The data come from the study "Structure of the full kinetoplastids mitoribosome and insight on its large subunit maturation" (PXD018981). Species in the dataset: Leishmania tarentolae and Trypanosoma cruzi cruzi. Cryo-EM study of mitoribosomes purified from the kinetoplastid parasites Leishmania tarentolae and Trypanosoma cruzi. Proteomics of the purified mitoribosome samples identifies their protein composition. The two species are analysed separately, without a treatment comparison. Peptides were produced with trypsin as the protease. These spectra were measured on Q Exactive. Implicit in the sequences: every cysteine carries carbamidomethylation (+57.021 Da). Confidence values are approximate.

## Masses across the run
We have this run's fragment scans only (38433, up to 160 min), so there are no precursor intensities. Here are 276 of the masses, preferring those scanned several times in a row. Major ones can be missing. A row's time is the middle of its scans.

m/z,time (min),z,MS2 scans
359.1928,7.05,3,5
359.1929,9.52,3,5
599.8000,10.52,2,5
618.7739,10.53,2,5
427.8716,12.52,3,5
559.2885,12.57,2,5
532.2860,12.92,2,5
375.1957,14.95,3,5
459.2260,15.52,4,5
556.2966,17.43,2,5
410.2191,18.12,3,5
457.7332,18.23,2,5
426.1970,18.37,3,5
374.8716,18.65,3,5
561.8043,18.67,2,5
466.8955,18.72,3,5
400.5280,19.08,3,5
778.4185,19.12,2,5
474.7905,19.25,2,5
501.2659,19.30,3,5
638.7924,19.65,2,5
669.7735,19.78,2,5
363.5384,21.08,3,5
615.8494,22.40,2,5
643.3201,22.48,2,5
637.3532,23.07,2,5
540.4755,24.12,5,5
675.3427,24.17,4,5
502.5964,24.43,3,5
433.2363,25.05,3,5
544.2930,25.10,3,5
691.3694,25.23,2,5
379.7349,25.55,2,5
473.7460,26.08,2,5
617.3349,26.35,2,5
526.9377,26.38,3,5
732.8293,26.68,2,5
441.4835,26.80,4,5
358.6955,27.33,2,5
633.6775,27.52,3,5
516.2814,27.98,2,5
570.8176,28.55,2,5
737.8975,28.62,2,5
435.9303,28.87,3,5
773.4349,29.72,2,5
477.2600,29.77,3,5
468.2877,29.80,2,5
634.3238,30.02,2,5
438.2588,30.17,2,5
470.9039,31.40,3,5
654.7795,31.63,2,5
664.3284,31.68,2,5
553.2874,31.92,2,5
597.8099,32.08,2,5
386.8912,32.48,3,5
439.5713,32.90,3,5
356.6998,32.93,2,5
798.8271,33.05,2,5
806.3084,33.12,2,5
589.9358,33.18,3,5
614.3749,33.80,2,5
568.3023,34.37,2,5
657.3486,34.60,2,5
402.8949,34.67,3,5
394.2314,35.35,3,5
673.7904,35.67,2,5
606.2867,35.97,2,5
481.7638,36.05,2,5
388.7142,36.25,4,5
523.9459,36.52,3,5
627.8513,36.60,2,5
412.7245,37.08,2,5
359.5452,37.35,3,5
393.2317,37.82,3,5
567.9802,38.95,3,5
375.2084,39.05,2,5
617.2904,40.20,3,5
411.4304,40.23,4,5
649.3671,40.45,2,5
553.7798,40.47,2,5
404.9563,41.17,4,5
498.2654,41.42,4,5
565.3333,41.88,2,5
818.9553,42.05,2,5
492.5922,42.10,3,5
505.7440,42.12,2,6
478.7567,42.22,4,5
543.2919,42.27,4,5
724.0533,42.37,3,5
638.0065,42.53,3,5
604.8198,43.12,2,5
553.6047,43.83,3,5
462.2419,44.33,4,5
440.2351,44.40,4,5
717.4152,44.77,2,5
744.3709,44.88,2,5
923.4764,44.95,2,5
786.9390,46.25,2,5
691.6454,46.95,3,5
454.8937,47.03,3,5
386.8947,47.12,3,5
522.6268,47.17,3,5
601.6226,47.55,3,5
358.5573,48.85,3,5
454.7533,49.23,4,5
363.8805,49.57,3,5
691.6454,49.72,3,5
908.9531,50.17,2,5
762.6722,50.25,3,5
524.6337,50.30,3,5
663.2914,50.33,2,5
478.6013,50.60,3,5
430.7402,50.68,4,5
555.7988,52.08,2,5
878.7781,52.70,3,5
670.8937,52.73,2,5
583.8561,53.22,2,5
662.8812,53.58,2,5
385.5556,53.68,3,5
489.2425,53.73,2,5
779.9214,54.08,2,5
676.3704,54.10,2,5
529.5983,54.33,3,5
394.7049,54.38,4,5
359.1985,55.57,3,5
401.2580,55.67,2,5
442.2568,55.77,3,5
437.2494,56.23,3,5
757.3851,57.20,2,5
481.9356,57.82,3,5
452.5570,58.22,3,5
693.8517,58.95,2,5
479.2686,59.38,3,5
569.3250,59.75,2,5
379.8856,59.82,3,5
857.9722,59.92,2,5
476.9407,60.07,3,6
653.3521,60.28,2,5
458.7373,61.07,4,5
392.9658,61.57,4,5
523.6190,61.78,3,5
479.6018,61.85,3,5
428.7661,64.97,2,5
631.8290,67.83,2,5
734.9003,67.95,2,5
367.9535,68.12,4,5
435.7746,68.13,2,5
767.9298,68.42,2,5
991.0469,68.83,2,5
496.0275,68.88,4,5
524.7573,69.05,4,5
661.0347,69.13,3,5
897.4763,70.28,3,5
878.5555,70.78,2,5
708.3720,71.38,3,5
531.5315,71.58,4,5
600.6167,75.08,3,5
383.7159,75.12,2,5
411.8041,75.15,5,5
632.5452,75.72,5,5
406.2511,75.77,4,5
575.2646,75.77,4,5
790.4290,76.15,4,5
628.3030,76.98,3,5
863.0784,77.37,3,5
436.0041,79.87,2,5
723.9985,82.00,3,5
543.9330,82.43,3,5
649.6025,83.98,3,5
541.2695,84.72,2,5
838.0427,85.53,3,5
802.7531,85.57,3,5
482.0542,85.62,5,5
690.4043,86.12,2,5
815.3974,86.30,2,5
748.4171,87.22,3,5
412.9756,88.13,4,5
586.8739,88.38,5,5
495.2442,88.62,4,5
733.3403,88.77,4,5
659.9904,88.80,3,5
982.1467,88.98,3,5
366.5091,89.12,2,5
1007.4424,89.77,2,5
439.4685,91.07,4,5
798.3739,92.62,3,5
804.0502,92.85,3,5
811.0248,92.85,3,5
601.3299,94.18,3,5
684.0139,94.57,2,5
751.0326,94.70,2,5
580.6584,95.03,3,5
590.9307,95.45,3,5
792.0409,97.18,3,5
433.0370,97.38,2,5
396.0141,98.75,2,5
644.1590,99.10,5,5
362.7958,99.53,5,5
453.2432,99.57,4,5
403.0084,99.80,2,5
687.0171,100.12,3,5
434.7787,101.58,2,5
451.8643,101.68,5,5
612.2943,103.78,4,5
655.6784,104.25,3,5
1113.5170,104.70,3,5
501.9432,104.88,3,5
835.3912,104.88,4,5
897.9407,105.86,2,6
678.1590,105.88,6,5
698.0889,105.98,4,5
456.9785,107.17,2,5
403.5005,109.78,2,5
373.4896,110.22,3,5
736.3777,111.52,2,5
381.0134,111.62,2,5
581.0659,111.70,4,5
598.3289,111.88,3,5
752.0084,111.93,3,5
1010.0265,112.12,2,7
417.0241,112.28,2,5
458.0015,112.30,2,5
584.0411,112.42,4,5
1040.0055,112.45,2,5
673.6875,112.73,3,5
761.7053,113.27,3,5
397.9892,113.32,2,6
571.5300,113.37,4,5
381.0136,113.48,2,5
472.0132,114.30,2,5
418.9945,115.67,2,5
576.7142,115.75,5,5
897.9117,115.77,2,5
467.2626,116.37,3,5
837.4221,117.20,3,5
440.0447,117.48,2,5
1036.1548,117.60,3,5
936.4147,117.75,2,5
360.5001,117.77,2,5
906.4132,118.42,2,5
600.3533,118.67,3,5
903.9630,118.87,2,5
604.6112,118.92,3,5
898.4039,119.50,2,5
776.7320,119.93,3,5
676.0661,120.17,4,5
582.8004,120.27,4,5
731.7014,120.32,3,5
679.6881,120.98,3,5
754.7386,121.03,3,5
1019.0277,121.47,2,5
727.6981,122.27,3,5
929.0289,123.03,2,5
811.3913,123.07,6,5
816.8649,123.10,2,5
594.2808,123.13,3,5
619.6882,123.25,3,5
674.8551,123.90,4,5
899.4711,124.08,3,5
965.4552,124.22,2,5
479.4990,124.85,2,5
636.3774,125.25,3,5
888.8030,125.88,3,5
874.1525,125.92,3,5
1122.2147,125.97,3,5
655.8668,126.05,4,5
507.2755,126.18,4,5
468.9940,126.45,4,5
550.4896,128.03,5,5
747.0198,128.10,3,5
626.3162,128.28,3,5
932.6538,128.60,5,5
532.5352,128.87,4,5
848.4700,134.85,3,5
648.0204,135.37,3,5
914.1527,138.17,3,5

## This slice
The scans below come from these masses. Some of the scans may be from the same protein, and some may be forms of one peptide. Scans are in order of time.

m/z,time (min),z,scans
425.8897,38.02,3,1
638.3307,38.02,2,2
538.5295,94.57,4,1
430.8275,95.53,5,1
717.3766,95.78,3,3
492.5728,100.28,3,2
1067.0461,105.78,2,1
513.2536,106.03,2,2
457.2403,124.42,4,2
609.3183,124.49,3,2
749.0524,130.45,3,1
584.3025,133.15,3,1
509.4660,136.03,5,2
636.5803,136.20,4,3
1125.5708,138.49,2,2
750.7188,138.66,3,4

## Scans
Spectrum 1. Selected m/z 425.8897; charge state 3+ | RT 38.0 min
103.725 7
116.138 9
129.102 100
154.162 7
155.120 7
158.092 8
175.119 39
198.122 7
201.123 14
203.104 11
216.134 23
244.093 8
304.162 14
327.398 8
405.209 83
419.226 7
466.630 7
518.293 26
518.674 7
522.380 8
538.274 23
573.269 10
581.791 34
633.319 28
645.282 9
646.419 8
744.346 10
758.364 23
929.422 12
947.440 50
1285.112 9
Sequence: LSKGEQDLTER [firm]
Protein: Uncharacterized protein (C3747_136g108, A0A2V2W9E3, Trypanosoma cruzi)
Interpreted peaks: y1-NH3 at 158.092 | y1 at 175.119 | internal SK-H2O at 198.122 | b2 at 201.123 | internal SK at 216.134 | internal QD at 244.093 | y2 at 304.162 | y3 at 405.209 | y4 at 518.293 | y9++ at 538.274 | y10-NH3++ at 573.269 | y10++ at 581.791 | y5 at 633.319 | y6-NH3 at 744.346 | b7 at 758.364 | y8-H2O at 929.422 | y8 at 947.440

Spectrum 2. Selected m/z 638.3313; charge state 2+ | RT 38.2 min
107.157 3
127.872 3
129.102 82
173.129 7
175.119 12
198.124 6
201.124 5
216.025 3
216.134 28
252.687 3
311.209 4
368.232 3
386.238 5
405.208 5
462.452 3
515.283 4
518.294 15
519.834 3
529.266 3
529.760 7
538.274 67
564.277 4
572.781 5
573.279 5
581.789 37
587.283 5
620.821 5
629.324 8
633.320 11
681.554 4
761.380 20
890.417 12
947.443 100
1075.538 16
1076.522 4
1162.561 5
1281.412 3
Same neutral mass as scan 1, in a different charge state and at about the same time. Recurring here: scan 1's b2, y1, y3, y4, y5, y8, y9++ and y10++.
Sequence: LSKGEQDLTER [firm]
Protein: Uncharacterized protein (C3747_136g108, A0A2V2W9E3, Trypanosoma cruzi)
Interpreted peaks: a2 at 173.129 | y1 at 175.119 | internal SK-H2O at 198.124 | b2 at 201.124 | internal SK at 216.134 | b3-H2O at 311.209 | b4-H2O at 368.232 | b4 at 386.238 | y3 at 405.208 | b5 at 515.283 | y4 at 518.294 | y9-H2O++ at 529.266 | y9-NH3++ at 529.760 | y9++ at 538.274 | y10-H2O++ at 572.781 | y10-NH3++ at 573.279 | y10++ at 581.789 | prec-H2O++ at 629.324 | y5 at 633.320 | y6 at 761.380 | y7 at 890.417 | y8 at 947.443 | y9 at 1075.538 | y10 at 1162.561

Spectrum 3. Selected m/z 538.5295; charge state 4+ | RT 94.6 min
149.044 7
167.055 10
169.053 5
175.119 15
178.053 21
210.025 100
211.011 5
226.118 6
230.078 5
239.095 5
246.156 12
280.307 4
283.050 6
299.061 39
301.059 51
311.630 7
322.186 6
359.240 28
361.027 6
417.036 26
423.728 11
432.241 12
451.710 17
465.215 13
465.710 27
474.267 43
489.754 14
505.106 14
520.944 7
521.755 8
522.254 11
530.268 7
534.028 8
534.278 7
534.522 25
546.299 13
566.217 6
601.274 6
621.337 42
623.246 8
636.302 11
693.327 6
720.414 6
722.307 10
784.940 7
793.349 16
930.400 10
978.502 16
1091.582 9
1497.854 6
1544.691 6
Sequence: QDTTHGVAHLLN[Deamidated]NKFDIAR [good]; alternatively QDTTHGVAHLLNN[Deamidated]KFDIAR [speculative]
Protein: Uncharacterized protein (C3747_136g108, A0A2V2W9E3, Trypanosoma cruzi)
Interpreted peaks (best match): y1 at 175.119 | internal N[Deamidated]N at 230.078 | y2 at 246.156 | b6-H2O++ at 311.630 | internal AHL at 322.186 | y3 at 359.240 | y7-NH3++ at 423.728 | y7++ at 432.241 | b9-H2O++ at 465.215 | b9-NH3++ at 465.710 | y4 at 474.267 | y8++ at 489.754 | b10-H2O++ at 521.755 | b10-NH3++ at 522.254 | prec-H2O++++ at 534.028 | prec-NH3++++ at 534.278 | y9++ at 546.299 | b5-NH3 at 566.217 | y5 at 621.337 | b6-NH3 at 623.246 | b12-NH3++ at 636.302 | b13-NH3++ at 693.327 | b7-NH3 at 722.307 | b8-NH3 at 793.349 | b9-NH3 at 930.400 | y8 at 978.502 | y9 at 1091.582

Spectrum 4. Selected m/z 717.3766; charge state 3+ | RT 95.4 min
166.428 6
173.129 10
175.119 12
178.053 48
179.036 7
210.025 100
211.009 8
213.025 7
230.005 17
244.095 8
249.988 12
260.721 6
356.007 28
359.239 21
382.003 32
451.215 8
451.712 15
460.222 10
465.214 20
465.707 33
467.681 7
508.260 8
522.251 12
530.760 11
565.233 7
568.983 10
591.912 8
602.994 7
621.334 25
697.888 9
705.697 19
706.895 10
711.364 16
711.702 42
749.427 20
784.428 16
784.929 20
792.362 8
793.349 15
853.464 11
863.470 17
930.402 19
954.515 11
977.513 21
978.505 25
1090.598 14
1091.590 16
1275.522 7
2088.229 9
Relative to scan 3, this peptide measures about 0.98 Da lighter. The peaks in common include scan 3's y1, y3 and y5. Moved by the same mass: scan 3's y8 to 977.513, y9 to 1090.598.
Sequence: QDTTHGVAHLLNNKFDIAR [firm]
Protein: Uncharacterized protein (C3747_136g108, A0A2V2W9E3, Trypanosoma cruzi)
Interpreted peaks: y1 at 175.119 | b2 at 244.095 | y3 at 359.239 | b9-H2O++ at 465.214 | b9-NH3++ at 465.707 | b10-NH3++ at 522.251 | b10++ at 530.760 | b5-H2O at 565.233 | y5 at 621.334 | prec-H2O+++ at 711.364 | prec-NH3+++ at 711.702 | y6 at 749.427 | y14++ at 784.428 | y14++ M+1 at 784.929 | b8-H2O at 792.362 | b8-NH3 at 793.349 | y7 at 863.470 | b9-NH3 at 930.402 | y8 at 977.513 | y9 at 1090.598

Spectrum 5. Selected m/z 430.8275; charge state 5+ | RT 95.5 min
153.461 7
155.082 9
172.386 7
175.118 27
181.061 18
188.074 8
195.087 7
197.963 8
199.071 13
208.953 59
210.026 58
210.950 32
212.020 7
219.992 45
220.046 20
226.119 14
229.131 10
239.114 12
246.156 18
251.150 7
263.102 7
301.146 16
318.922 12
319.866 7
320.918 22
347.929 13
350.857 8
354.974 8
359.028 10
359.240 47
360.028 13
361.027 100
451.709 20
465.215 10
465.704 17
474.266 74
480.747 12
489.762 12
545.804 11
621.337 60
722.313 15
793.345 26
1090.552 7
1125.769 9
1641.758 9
The same neutral mass as scan 4, in a different charge state and at about the same time. The peaks in common include that scan's y1, y3 and y5.
Sequence: QDTTHGVAHLLNNKFDIAR [good]
Protein: Uncharacterized protein (C3747_136g108, A0A2V2W9E3, Trypanosoma cruzi)
Interpreted peaks: y1 at 175.118 | y2-NH3 at 229.131 | y2 at 246.156 | y3 at 359.240 | b9-H2O++ at 465.215 | b9-NH3++ at 465.704 | y4 at 474.266 | y8-NH3++ at 480.747 | y9++ at 545.804 | y5 at 621.337 | b7-NH3 at 722.313 | b8-NH3 at 793.345

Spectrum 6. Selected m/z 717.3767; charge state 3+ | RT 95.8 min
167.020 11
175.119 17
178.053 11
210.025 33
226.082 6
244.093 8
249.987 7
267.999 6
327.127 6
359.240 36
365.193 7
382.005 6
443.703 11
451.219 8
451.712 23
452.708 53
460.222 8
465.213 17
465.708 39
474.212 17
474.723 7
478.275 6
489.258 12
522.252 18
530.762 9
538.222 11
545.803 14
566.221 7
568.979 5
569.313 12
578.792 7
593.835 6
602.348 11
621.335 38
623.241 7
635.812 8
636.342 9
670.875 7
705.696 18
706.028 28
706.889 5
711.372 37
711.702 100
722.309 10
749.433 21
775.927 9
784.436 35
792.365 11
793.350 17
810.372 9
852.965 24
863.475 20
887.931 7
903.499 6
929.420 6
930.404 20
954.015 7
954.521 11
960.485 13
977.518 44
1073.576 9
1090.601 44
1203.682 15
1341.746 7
Same precursor as scan 4 and at about the same time. Recurring here: scan 4's y1, y3, y5, y6, y7, y8, y9 and y14++.
Sequence: QDTTHGVAHLLNNKFDIAR [firm]
Protein: Uncharacterized protein (C3747_136g108, A0A2V2W9E3, Trypanosoma cruzi)
Interpreted peaks: y1 at 175.119 | b2-H2O at 226.082 | b2 at 244.093 | b3-H2O at 327.127 | y3 at 359.240 | internal HGVA at 365.193 | b9-H2O++ at 465.213 | b9-NH3++ at 465.708 | internal HLLN at 478.275 | y8++ at 489.258 | b10-NH3++ at 522.252 | b10++ at 530.762 | y9++ at 545.803 | b5-NH3 at 566.221 | b11-NH3++ at 578.792 | y10-NH3++ at 593.835 | y10++ at 602.348 | y5 at 621.335 | b6-NH3 at 623.241 | b12-NH3++ at 635.812 | y17+++ at 636.342 | y11++ at 670.875 | prec-H2O+++ at 711.372 | prec-NH3+++ at 711.702 | b7-NH3 at 722.309 | y6 at 749.433 | y14-NH3++ at 775.927 | y14++ at 784.436 | b8-H2O at 792.365 | b8-NH3 at 793.350 | b8 at 810.372 | y15++ at 852.965 | y7 at 863.475 | b16-NH3++ at 887.931 | y16++ at 903.499 | b9-H2O at 929.420 | b9-NH3 at 930.404 | y17++ at 954.015 | y17++ M+1 at 954.521 | y8-NH3 at 960.485 | y8 at 977.518 | y9-NH3 at 1073.576 | y9 at 1090.601 | y10 at 1203.682

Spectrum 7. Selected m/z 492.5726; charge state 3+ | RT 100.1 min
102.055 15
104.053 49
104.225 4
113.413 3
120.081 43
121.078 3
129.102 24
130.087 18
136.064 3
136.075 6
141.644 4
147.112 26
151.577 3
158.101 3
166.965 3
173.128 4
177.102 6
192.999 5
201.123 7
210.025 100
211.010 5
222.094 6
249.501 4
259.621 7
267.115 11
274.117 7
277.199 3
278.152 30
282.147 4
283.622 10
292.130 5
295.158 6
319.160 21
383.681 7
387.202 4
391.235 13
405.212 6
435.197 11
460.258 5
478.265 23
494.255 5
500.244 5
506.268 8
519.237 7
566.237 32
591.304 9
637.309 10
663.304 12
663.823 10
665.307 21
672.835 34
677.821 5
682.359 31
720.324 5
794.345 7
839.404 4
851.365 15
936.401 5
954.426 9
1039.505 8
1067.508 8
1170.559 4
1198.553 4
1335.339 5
Sequence: MYRDVEGFSLMK [firm]
Protein: Uncharacterized protein (C3747_136g108, A0A2V2W9E3, Trypanosoma cruzi)
Interpreted peaks: imm. E at 102.055 | imm. M at 104.053 | imm. F at 120.081 | y1-H2O at 129.102 | y1-NH3 at 130.087 | imm. Y at 136.075 | y1 at 147.112 | internal SL-CO at 173.128 | internal SL at 201.123 | a2 at 267.115 | internal GFS-H2O at 274.117 | y2 at 278.152 | b4++ at 283.622 | internal GFS at 292.130 | y3 at 391.235 | internal GFSL at 405.212 | internal YRD at 435.197 | y4-H2O at 460.258 | y4 at 478.265 | internal RDVE at 500.244 | b4 at 566.237 | y10++ at 591.304 | a5 at 637.309 | y11-H2O++ at 663.823 | b5 at 665.307 | y11++ at 672.835 | y6 at 682.359 | b6 at 794.345 | b7 at 851.365 | a10 at 1170.559 | b10 at 1198.553

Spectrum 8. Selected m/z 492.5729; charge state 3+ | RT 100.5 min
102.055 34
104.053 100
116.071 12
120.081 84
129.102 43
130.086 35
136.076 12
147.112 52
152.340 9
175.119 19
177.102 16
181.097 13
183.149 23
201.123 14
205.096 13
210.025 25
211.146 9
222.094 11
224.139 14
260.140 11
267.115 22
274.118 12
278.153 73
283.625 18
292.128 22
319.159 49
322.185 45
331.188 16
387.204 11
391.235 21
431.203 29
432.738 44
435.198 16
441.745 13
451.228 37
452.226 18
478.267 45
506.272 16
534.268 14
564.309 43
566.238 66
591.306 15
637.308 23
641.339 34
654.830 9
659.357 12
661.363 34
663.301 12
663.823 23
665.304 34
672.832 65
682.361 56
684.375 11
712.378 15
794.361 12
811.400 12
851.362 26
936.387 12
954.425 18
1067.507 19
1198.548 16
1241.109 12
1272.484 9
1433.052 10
The same precursor as scan 7 and at about the same time. Shared peaks include scan 7's b10, y1, y2, y3, y4, y6, y10++ and y11++.
Sequence: MYRDVEGFSLMK [firm]
Protein: Uncharacterized protein (C3747_136g108, A0A2V2W9E3, Trypanosoma cruzi)
Interpreted peaks: imm. E at 102.055 | imm. M at 104.053 | imm. F at 120.081 | y1-H2O at 129.102 | y1-NH3 at 130.086 | imm. Y at 136.076 | y1 at 147.112 | internal GF-CO at 177.102 | internal SL at 201.123 | internal GF at 205.096 | y2-H2O at 260.140 | a2 at 267.115 | internal GFS-H2O at 274.118 | y2 at 278.153 | b4++ at 283.625 | internal GFS at 292.128 | y3 at 391.235 | internal YRD at 435.198 | y4 at 478.267 | internal YRDV at 534.268 | b4 at 566.238 | y10++ at 591.306 | a5 at 637.308 | y11-H2O++ at 663.823 | b5 at 665.304 | y11++ at 672.832 | y6 at 682.361 | b6 at 794.361 | y7 at 811.400 | b7 at 851.362 | b10 at 1198.548

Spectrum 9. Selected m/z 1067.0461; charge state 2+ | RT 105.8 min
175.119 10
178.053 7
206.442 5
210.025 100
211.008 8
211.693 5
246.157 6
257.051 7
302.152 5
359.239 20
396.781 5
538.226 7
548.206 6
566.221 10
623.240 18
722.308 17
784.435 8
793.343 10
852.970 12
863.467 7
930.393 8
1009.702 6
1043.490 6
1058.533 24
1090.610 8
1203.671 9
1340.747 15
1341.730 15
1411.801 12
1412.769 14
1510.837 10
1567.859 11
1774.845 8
Compared with scan 5, the neutral mass is about 17.02 Da lighter. Shared peaks include that scan's y1, y2 and y3.
Sequence: [Gln->pyro-Glu]-QDTTHGVAHLLNNKFDIAR [firm]
Protein: Uncharacterized protein (C3747_136g108, A0A2V2W9E3, Trypanosoma cruzi)
Interpreted peaks: y1 at 175.119 | y2 at 246.157 | y3 at 359.239 | a5 at 538.226 | b5-H2O at 548.206 | b5 at 566.221 | b6 at 623.240 | b7 at 722.308 | y14++ at 784.435 | b8 at 793.343 | y15++ at 852.970 | y7 at 863.467 | b9 at 930.393 | b10 at 1043.490 | prec-NH3++ at 1058.533 | y9 at 1090.610 | y10 at 1203.671 | y11 at 1340.747 | y12 at 1411.801 | y13 at 1510.837 | y14 at 1567.859 | b16 at 1774.845

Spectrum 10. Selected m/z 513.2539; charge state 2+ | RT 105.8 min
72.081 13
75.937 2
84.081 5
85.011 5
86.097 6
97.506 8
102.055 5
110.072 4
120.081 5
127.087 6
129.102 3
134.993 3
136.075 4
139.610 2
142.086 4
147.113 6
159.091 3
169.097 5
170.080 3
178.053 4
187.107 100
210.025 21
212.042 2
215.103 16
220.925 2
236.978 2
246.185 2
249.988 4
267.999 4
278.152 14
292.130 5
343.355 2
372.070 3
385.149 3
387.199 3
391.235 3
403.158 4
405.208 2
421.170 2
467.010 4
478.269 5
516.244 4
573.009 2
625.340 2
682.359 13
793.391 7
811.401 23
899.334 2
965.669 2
Compared with scan 7, this peptide measures about 450.20 Da lighter. Shared peaks include that scan's y1, y2, y3, y4 and y6. Moved by the same mass: that scan's b5 to 215.103 (b2 here).
Sequence: DVEGFSLMK [firm]
Protein: Uncharacterized protein (C3747_136g108, A0A2V2W9E3, Trypanosoma cruzi)
Interpreted peaks: imm. V at 72.081 | imm. K-NH3 at 84.081 | imm. L/I at 86.097 | imm. E at 102.055 | imm. F at 120.081 | y1-H2O at 129.102 | y1 at 147.113 | a2 at 187.107 | b2 at 215.103 | y2 at 278.152 | internal GFS at 292.130 | y3 at 391.235 | internal EGFS at 421.170 | y4 at 478.269 | y5 at 625.340 | y6 at 682.359 | y7-H2O at 793.391 | y7 at 811.401

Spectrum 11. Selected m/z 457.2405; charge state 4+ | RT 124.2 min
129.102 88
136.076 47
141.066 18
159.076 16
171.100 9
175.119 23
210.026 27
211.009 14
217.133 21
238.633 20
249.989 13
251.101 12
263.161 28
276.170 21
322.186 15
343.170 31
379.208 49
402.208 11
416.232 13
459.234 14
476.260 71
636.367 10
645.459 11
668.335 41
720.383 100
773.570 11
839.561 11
Sequence: GERPLDYFKPFPGFR [firm]
Protein: Uncharacterized protein (C3747_136g108, A0A2V2W9E3, Trypanosoma cruzi)
Interpreted peaks: imm. Y at 136.076 | a2 at 159.076 | y1 at 175.119 | y4++ at 238.633 | internal FK at 276.170 | y2 at 322.186 | b3 at 343.170 | y3 at 379.208 | y7-NH3++ at 416.232 | y4-NH3 at 459.234 | y4 at 476.260 | b6 at 668.335 | y6 at 720.383

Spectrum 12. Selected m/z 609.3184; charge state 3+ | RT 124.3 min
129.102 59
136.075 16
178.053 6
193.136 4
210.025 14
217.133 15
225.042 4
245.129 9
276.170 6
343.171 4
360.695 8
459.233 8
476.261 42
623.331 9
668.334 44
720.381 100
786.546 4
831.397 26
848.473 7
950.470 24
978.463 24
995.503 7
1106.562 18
Same neutral mass as scan 11, in a different charge state and at about the same time. The peaks in common include that scan's b3, b6, y4 and y6.
Sequence: GERPLDYFKPFPGFR [firm]
Protein: Uncharacterized protein (C3747_136g108, A0A2V2W9E3, Trypanosoma cruzi)
Interpreted peaks: imm. Y at 136.075 | internal PF-CO at 217.133 | internal PF at 245.129 | internal FK at 276.170 | b3 at 343.171 | y6++ at 360.695 | y4-NH3 at 459.233 | y4 at 476.261 | y5 at 623.331 | b6 at 668.334 | y6 at 720.381 | b7 at 831.397 | y7 at 848.473 | a8 at 950.470 | b8 at 978.463 | b9 at 1106.562

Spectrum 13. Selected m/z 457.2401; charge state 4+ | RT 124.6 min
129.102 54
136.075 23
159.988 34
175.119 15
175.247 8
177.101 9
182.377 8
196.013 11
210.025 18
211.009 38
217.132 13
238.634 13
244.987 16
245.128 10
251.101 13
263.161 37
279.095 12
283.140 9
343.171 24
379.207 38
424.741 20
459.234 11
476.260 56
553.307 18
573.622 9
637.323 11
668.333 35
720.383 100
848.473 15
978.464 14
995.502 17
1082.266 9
Same precursor as scan 11 and at about the same time. The peaks in common include that scan's b3, b6, y1, y3, y4, y4++ and y6.
Sequence: GERPLDYFKPFPGFR [firm]
Protein: Uncharacterized protein (C3747_136g108, A0A2V2W9E3, Trypanosoma cruzi)
Interpreted peaks: imm. Y at 136.075 | y1 at 175.119 | internal PF-CO at 217.132 | y4++ at 238.634 | internal PF at 245.128 | internal DY-CO at 251.101 | internal DY at 279.095 | b3 at 343.171 | y3 at 379.207 | y7++ at 424.741 | y4-NH3 at 459.234 | y4 at 476.260 | b5 at 553.307 | y10++ at 637.323 | b6 at 668.333 | y6 at 720.383 | y7 at 848.473 | b8 at 978.464

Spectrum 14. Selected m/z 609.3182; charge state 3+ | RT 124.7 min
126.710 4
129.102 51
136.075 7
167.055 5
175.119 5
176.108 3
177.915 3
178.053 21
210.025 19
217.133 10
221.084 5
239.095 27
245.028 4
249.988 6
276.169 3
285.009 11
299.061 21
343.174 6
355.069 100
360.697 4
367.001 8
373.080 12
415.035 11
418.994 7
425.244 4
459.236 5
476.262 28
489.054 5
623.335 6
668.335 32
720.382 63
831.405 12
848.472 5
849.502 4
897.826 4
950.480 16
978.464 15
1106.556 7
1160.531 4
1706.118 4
Same neutral mass as scan 11, in a different charge state and at about the same time. The peaks in common include that scan's b3, b6, y1, y4 and y6.
Sequence: GERPLDYFKPFPGFR [firm]
Protein: Uncharacterized protein (C3747_136g108, A0A2V2W9E3, Trypanosoma cruzi)
Interpreted peaks: imm. Y at 136.075 | y1 at 175.119 | b3 at 343.174 | y6++ at 360.697 | y4-NH3 at 459.236 | y4 at 476.262 | y5 at 623.335 | b6 at 668.335 | y6 at 720.382 | b7 at 831.405 | y7 at 848.472 | b8 at 978.464 | b9 at 1106.556

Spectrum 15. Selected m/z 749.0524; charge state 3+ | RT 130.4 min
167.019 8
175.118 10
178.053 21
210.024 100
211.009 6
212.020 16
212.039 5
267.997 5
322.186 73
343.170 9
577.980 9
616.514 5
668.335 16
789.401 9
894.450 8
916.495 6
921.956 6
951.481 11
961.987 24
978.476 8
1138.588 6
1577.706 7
Sequence: GERPLDYFKPFPGFRDFR isolated at M+1 [good]
Protein: Uncharacterized protein (C3747_136g108, A0A2V2W9E3, Trypanosoma cruzi)
Interpreted peaks: y1 at 175.118 | y2 at 322.186 | b3 at 343.170 | b6 at 668.335 | y7 at 894.450 | y15++ at 951.481 | b16++ at 961.987 | b8 at 978.476 | y9 at 1138.588

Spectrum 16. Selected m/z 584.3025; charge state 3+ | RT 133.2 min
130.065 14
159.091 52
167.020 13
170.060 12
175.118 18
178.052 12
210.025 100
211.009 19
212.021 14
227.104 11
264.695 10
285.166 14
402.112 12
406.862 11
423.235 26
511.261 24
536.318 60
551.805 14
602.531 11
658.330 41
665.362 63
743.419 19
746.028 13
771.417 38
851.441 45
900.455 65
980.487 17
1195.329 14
Sequence: QRPEFLEWELFTR [firm]
Protein: Uncharacterized protein (C3747_136g108, A0A2V2W9E3, Trypanosoma cruzi)
Interpreted peaks: imm. W at 159.091 | y1 at 175.118 | internal PE at 227.104 | b2 at 285.166 | y3 at 423.235 | b4 at 511.261 | y4 at 536.318 | b5 at 658.330 | y5 at 665.362 | a6 at 743.419 | b6 at 771.417 | y6 at 851.441 | b7 at 900.455 | y7 at 980.487

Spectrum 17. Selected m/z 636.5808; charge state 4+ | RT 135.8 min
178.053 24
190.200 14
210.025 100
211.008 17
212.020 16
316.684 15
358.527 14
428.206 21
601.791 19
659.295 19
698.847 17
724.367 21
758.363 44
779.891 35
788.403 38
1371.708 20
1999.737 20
Sequence: SVMHFGVPIQQTIDEFVFRHR [good]
Protein: Uncharacterized protein (C3747_136g108, A0A2V2W9E3, Trypanosoma cruzi)
Interpreted peaks: b6 at 659.295 | y11++ at 724.367 | b7 at 758.363 | y12-NH3++ at 779.891 | y12++ at 788.403

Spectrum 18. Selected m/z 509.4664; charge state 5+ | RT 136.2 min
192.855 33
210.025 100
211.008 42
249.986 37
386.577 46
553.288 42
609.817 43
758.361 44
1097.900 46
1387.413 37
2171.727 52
Sequence: SVMHFGVPIQQTIDEFVFRHR [tentative]
Protein: Uncharacterized protein (C3747_136g108, A0A2V2W9E3, Trypanosoma cruzi), if the peptide is right
Interpreted peaks: y8++ at 553.288 | y9++ at 609.817 | b7 at 758.361

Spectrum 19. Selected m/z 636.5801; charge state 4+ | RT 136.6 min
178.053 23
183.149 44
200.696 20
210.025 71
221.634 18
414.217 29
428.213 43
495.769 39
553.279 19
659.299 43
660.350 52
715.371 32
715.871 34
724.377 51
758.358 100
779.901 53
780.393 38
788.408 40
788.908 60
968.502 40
The same precursor as scan 17. Recurring here: that scan's b6, b7, y11++ and y12++.
Sequence: SVMHFGVPIQQTIDEFVFRHR [good]
Protein: Uncharacterized protein (C3747_136g108, A0A2V2W9E3, Trypanosoma cruzi)
Interpreted peaks: b8++ at 428.213 | y7++ at 495.769 | y8++ at 553.279 | b6 at 659.299 | y10++ at 660.350 | y11-H2O++ at 715.371 | y11-NH3++ at 715.871 | y11++ at 724.377 | b7 at 758.358 | y12-NH3++ at 779.901 | y12++ at 788.408 | y12++ M+1 at 788.908 | b9 at 968.502

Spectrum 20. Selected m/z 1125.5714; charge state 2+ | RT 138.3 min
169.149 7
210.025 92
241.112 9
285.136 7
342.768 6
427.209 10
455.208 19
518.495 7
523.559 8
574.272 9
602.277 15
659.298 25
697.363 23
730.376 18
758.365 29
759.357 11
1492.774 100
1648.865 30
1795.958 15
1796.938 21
Sequence: SVMHFGVPIQQTIDEFVFR [good]
Protein: Uncharacterized protein (C3747_136g108, A0A2V2W9E3, Trypanosoma cruzi)
Interpreted peaks: internal HF at 285.136 | a4 at 427.209 | b4 at 455.208 | b5 at 602.277 | b6 at 659.298 | y5 at 697.363 | b7 at 758.365 | y12 at 1492.774 | y14 at 1648.865 | y15 at 1795.958

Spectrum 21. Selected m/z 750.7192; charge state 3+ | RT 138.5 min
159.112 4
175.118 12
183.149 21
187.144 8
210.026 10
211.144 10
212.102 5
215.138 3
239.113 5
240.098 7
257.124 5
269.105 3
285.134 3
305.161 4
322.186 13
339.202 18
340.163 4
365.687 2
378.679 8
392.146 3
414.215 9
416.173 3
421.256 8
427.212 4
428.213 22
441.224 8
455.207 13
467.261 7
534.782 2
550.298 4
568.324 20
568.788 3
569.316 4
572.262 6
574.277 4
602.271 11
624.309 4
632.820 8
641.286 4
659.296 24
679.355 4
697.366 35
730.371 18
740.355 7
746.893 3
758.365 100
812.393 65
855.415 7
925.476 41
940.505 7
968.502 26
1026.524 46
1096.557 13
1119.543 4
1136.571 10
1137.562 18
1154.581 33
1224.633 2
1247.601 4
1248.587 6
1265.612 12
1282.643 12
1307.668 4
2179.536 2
Same neutral mass as scan 20, at another charge and at about the same time. Shared peaks include scan 20's b4, b5, b6, b7 and y5.
Sequence: SVMHFGVPIQQTIDEFVFR [firm]
Protein: Uncharacterized protein (C3747_136g108, A0A2V2W9E3, Trypanosoma cruzi)
Interpreted peaks: a2 at 159.112 | y1 at 175.118 | internal PI-CO at 183.149 | internal TI-CO at 187.144 | internal PI at 211.144 | internal TI at 215.138 | internal QQ at 257.124 | internal MH at 269.105 | internal HF at 285.134 | y2-NH3 at 305.161 | y2 at 322.186 | internal PIQ at 339.202 | internal DEF at 392.146 | internal MHF at 416.173 | y3 at 421.256 | a4 at 427.212 | b8++ at 428.213 | internal HFGV at 441.224 | b4 at 455.207 | internal PIQQ at 467.261 | y4 at 568.324 | y9-H2O++ at 568.788 | a5 at 574.277 | b5 at 602.271 | y10-H2O++ at 632.820 | b6-H2O at 641.286 | b6 at 659.296 | y5-H2O at 679.355 | y5 at 697.366 | a7 at 730.371 | b7-H2O at 740.355 | y12++ at 746.893 | b7 at 758.365 | y6 at 812.393 | b8 at 855.415 | y7 at 925.476 | a9 at 940.505 | b9 at 968.502 | y8 at 1026.524 | b10 at 1096.557 | y9-H2O at 1136.571 | y9-NH3 at 1137.562 | y9 at 1154.581 | y10-NH3 at 1265.612 | y10 at 1282.643

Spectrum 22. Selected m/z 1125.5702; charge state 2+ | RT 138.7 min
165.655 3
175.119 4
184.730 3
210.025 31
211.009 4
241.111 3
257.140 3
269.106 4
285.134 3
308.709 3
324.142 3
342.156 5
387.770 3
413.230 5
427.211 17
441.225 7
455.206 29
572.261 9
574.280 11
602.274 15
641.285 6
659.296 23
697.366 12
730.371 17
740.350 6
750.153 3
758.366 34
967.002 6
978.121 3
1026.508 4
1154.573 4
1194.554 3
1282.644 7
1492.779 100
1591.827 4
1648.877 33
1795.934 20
Same precursor as scan 20 and at about the same time. The peaks in common include scan 20's b4, b5, b6, b7, y5, y12, y14 and y15.
Sequence: SVMHFGVPIQQTIDEFVFR [firm]
Protein: Uncharacterized protein (C3747_136g108, A0A2V2W9E3, Trypanosoma cruzi)
Interpreted peaks: y1 at 175.119 | internal MH-CO at 241.111 | internal HF-CO at 257.140 | internal MH at 269.106 | internal HF at 285.134 | internal HFG at 342.156 | a4 at 427.211 | internal HFGV at 441.225 | b4 at 455.206 | a5 at 574.280 | b5 at 602.274 | b6-H2O at 641.285 | b6 at 659.296 | y5 at 697.366 | a7 at 730.371 | b7-H2O at 740.350 | b7 at 758.366 | y16++ at 967.002 | y9 at 1154.573 | y10 at 1282.644 | y12 at 1492.779 | y14 at 1648.877 | y15 at 1795.934

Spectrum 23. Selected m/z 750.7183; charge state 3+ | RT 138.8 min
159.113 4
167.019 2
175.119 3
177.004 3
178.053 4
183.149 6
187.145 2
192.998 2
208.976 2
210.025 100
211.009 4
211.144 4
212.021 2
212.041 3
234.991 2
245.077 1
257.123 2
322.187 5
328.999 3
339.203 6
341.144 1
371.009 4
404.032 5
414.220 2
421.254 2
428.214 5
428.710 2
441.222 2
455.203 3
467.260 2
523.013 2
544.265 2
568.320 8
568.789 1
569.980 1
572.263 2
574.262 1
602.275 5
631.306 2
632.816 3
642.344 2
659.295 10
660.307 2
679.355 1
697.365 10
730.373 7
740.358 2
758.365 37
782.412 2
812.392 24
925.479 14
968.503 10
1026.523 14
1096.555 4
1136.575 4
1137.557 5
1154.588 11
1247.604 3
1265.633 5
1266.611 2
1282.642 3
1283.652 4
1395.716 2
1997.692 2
Same precursor as scan 21 and at about the same time. Recurring here: that scan's y3, y4, y5, y6, y7, y8, y9 and y10.
Sequence: SVMHFGVPIQQTIDEFVFR [firm]
Protein: Uncharacterized protein (C3747_136g108, A0A2V2W9E3, Trypanosoma cruzi)
Interpreted peaks: a2 at 159.113 | y1 at 175.119 | internal PI-CO at 183.149 | internal PI at 211.144 | internal DE at 245.077 | internal QQ at 257.123 | y2 at 322.187 | internal PIQ at 339.203 | y3 at 421.254 | b8++ at 428.214 | internal HFGV at 441.222 | b4 at 455.203 | internal PIQQ at 467.260 | y4 at 568.320 | y9-H2O++ at 568.789 | b5 at 602.275 | y10-H2O++ at 632.816 | b6 at 659.295 | y5-H2O at 679.355 | y5 at 697.365 | a7 at 730.373 | b7-H2O at 740.358 | b7 at 758.365 | y6 at 812.392 | y7 at 925.479 | b9 at 968.503 | y8 at 1026.523 | b10 at 1096.555 | y9-H2O at 1136.575 | y9-NH3 at 1137.557 | y9 at 1154.588 | y10 at 1282.642 | y10 M+1 at 1283.652 | y11 at 1395.716

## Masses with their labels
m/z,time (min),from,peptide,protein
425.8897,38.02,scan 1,LSKGEQDLTER,Uncharacterized protein (A0A2V2W9E3)
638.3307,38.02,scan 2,LSKGEQDLTER,Uncharacterized protein (A0A2V2W9E3)
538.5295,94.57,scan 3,QDTTHGVAHLLN[Deamidated]NKFDIAR (site uncertain),Uncharacterized protein (A0A2V2W9E3)
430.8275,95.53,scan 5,QDTTHGVAHLLNNKFDIAR,Uncharacterized protein (A0A2V2W9E3)
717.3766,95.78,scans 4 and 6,QDTTHGVAHLLNNKFDIAR,Uncharacterized protein (A0A2V2W9E3)
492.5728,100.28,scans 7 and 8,MYRDVEGFSLMK,Uncharacterized protein (A0A2V2W9E3)
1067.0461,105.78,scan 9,[Gln->pyro-Glu]-QDTTHGVAHLLNNKFDIAR,Uncharacterized protein (A0A2V2W9E3)
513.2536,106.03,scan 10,DVEGFSLMK,Uncharacterized protein (A0A2V2W9E3)
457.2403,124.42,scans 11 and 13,GERPLDYFKPFPGFR,Uncharacterized protein (A0A2V2W9E3)
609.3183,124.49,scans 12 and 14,GERPLDYFKPFPGFR,Uncharacterized protein (A0A2V2W9E3)
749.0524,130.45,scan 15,GERPLDYFKPFPGFRDFR isolated at M+1,Uncharacterized protein (A0A2V2W9E3)
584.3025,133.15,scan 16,QRPEFLEWELFTR,Uncharacterized protein (A0A2V2W9E3)
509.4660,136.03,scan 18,SVMHFGVPIQQTIDEFVFRHR (uncertain),"Uncharacterized protein (A0A2V2W9E3), if the peptide is right"
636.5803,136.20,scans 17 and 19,SVMHFGVPIQQTIDEFVFRHR,Uncharacterized protein (A0A2V2W9E3)
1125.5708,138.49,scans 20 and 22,SVMHFGVPIQQTIDEFVFR,Uncharacterized protein (A0A2V2W9E3)
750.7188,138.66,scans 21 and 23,SVMHFGVPIQQTIDEFVFR,Uncharacterized protein (A0A2V2W9E3)

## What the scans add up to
- Scans 1, 2, 3, 4, 5, 6, 7, 8, 9, 10, 11, 12, 13, 14, 15, 16, 17, 19, 20, 21, 22 and 23: 9 peptides of Uncharacterized protein (C3747_136g108, A0A2V2W9E3, Trypanosoma cruzi). These scans cover residues 427-445, 450-481, 485-502 and 506-530 of its 1175 residues. Scan 18 may belong here too.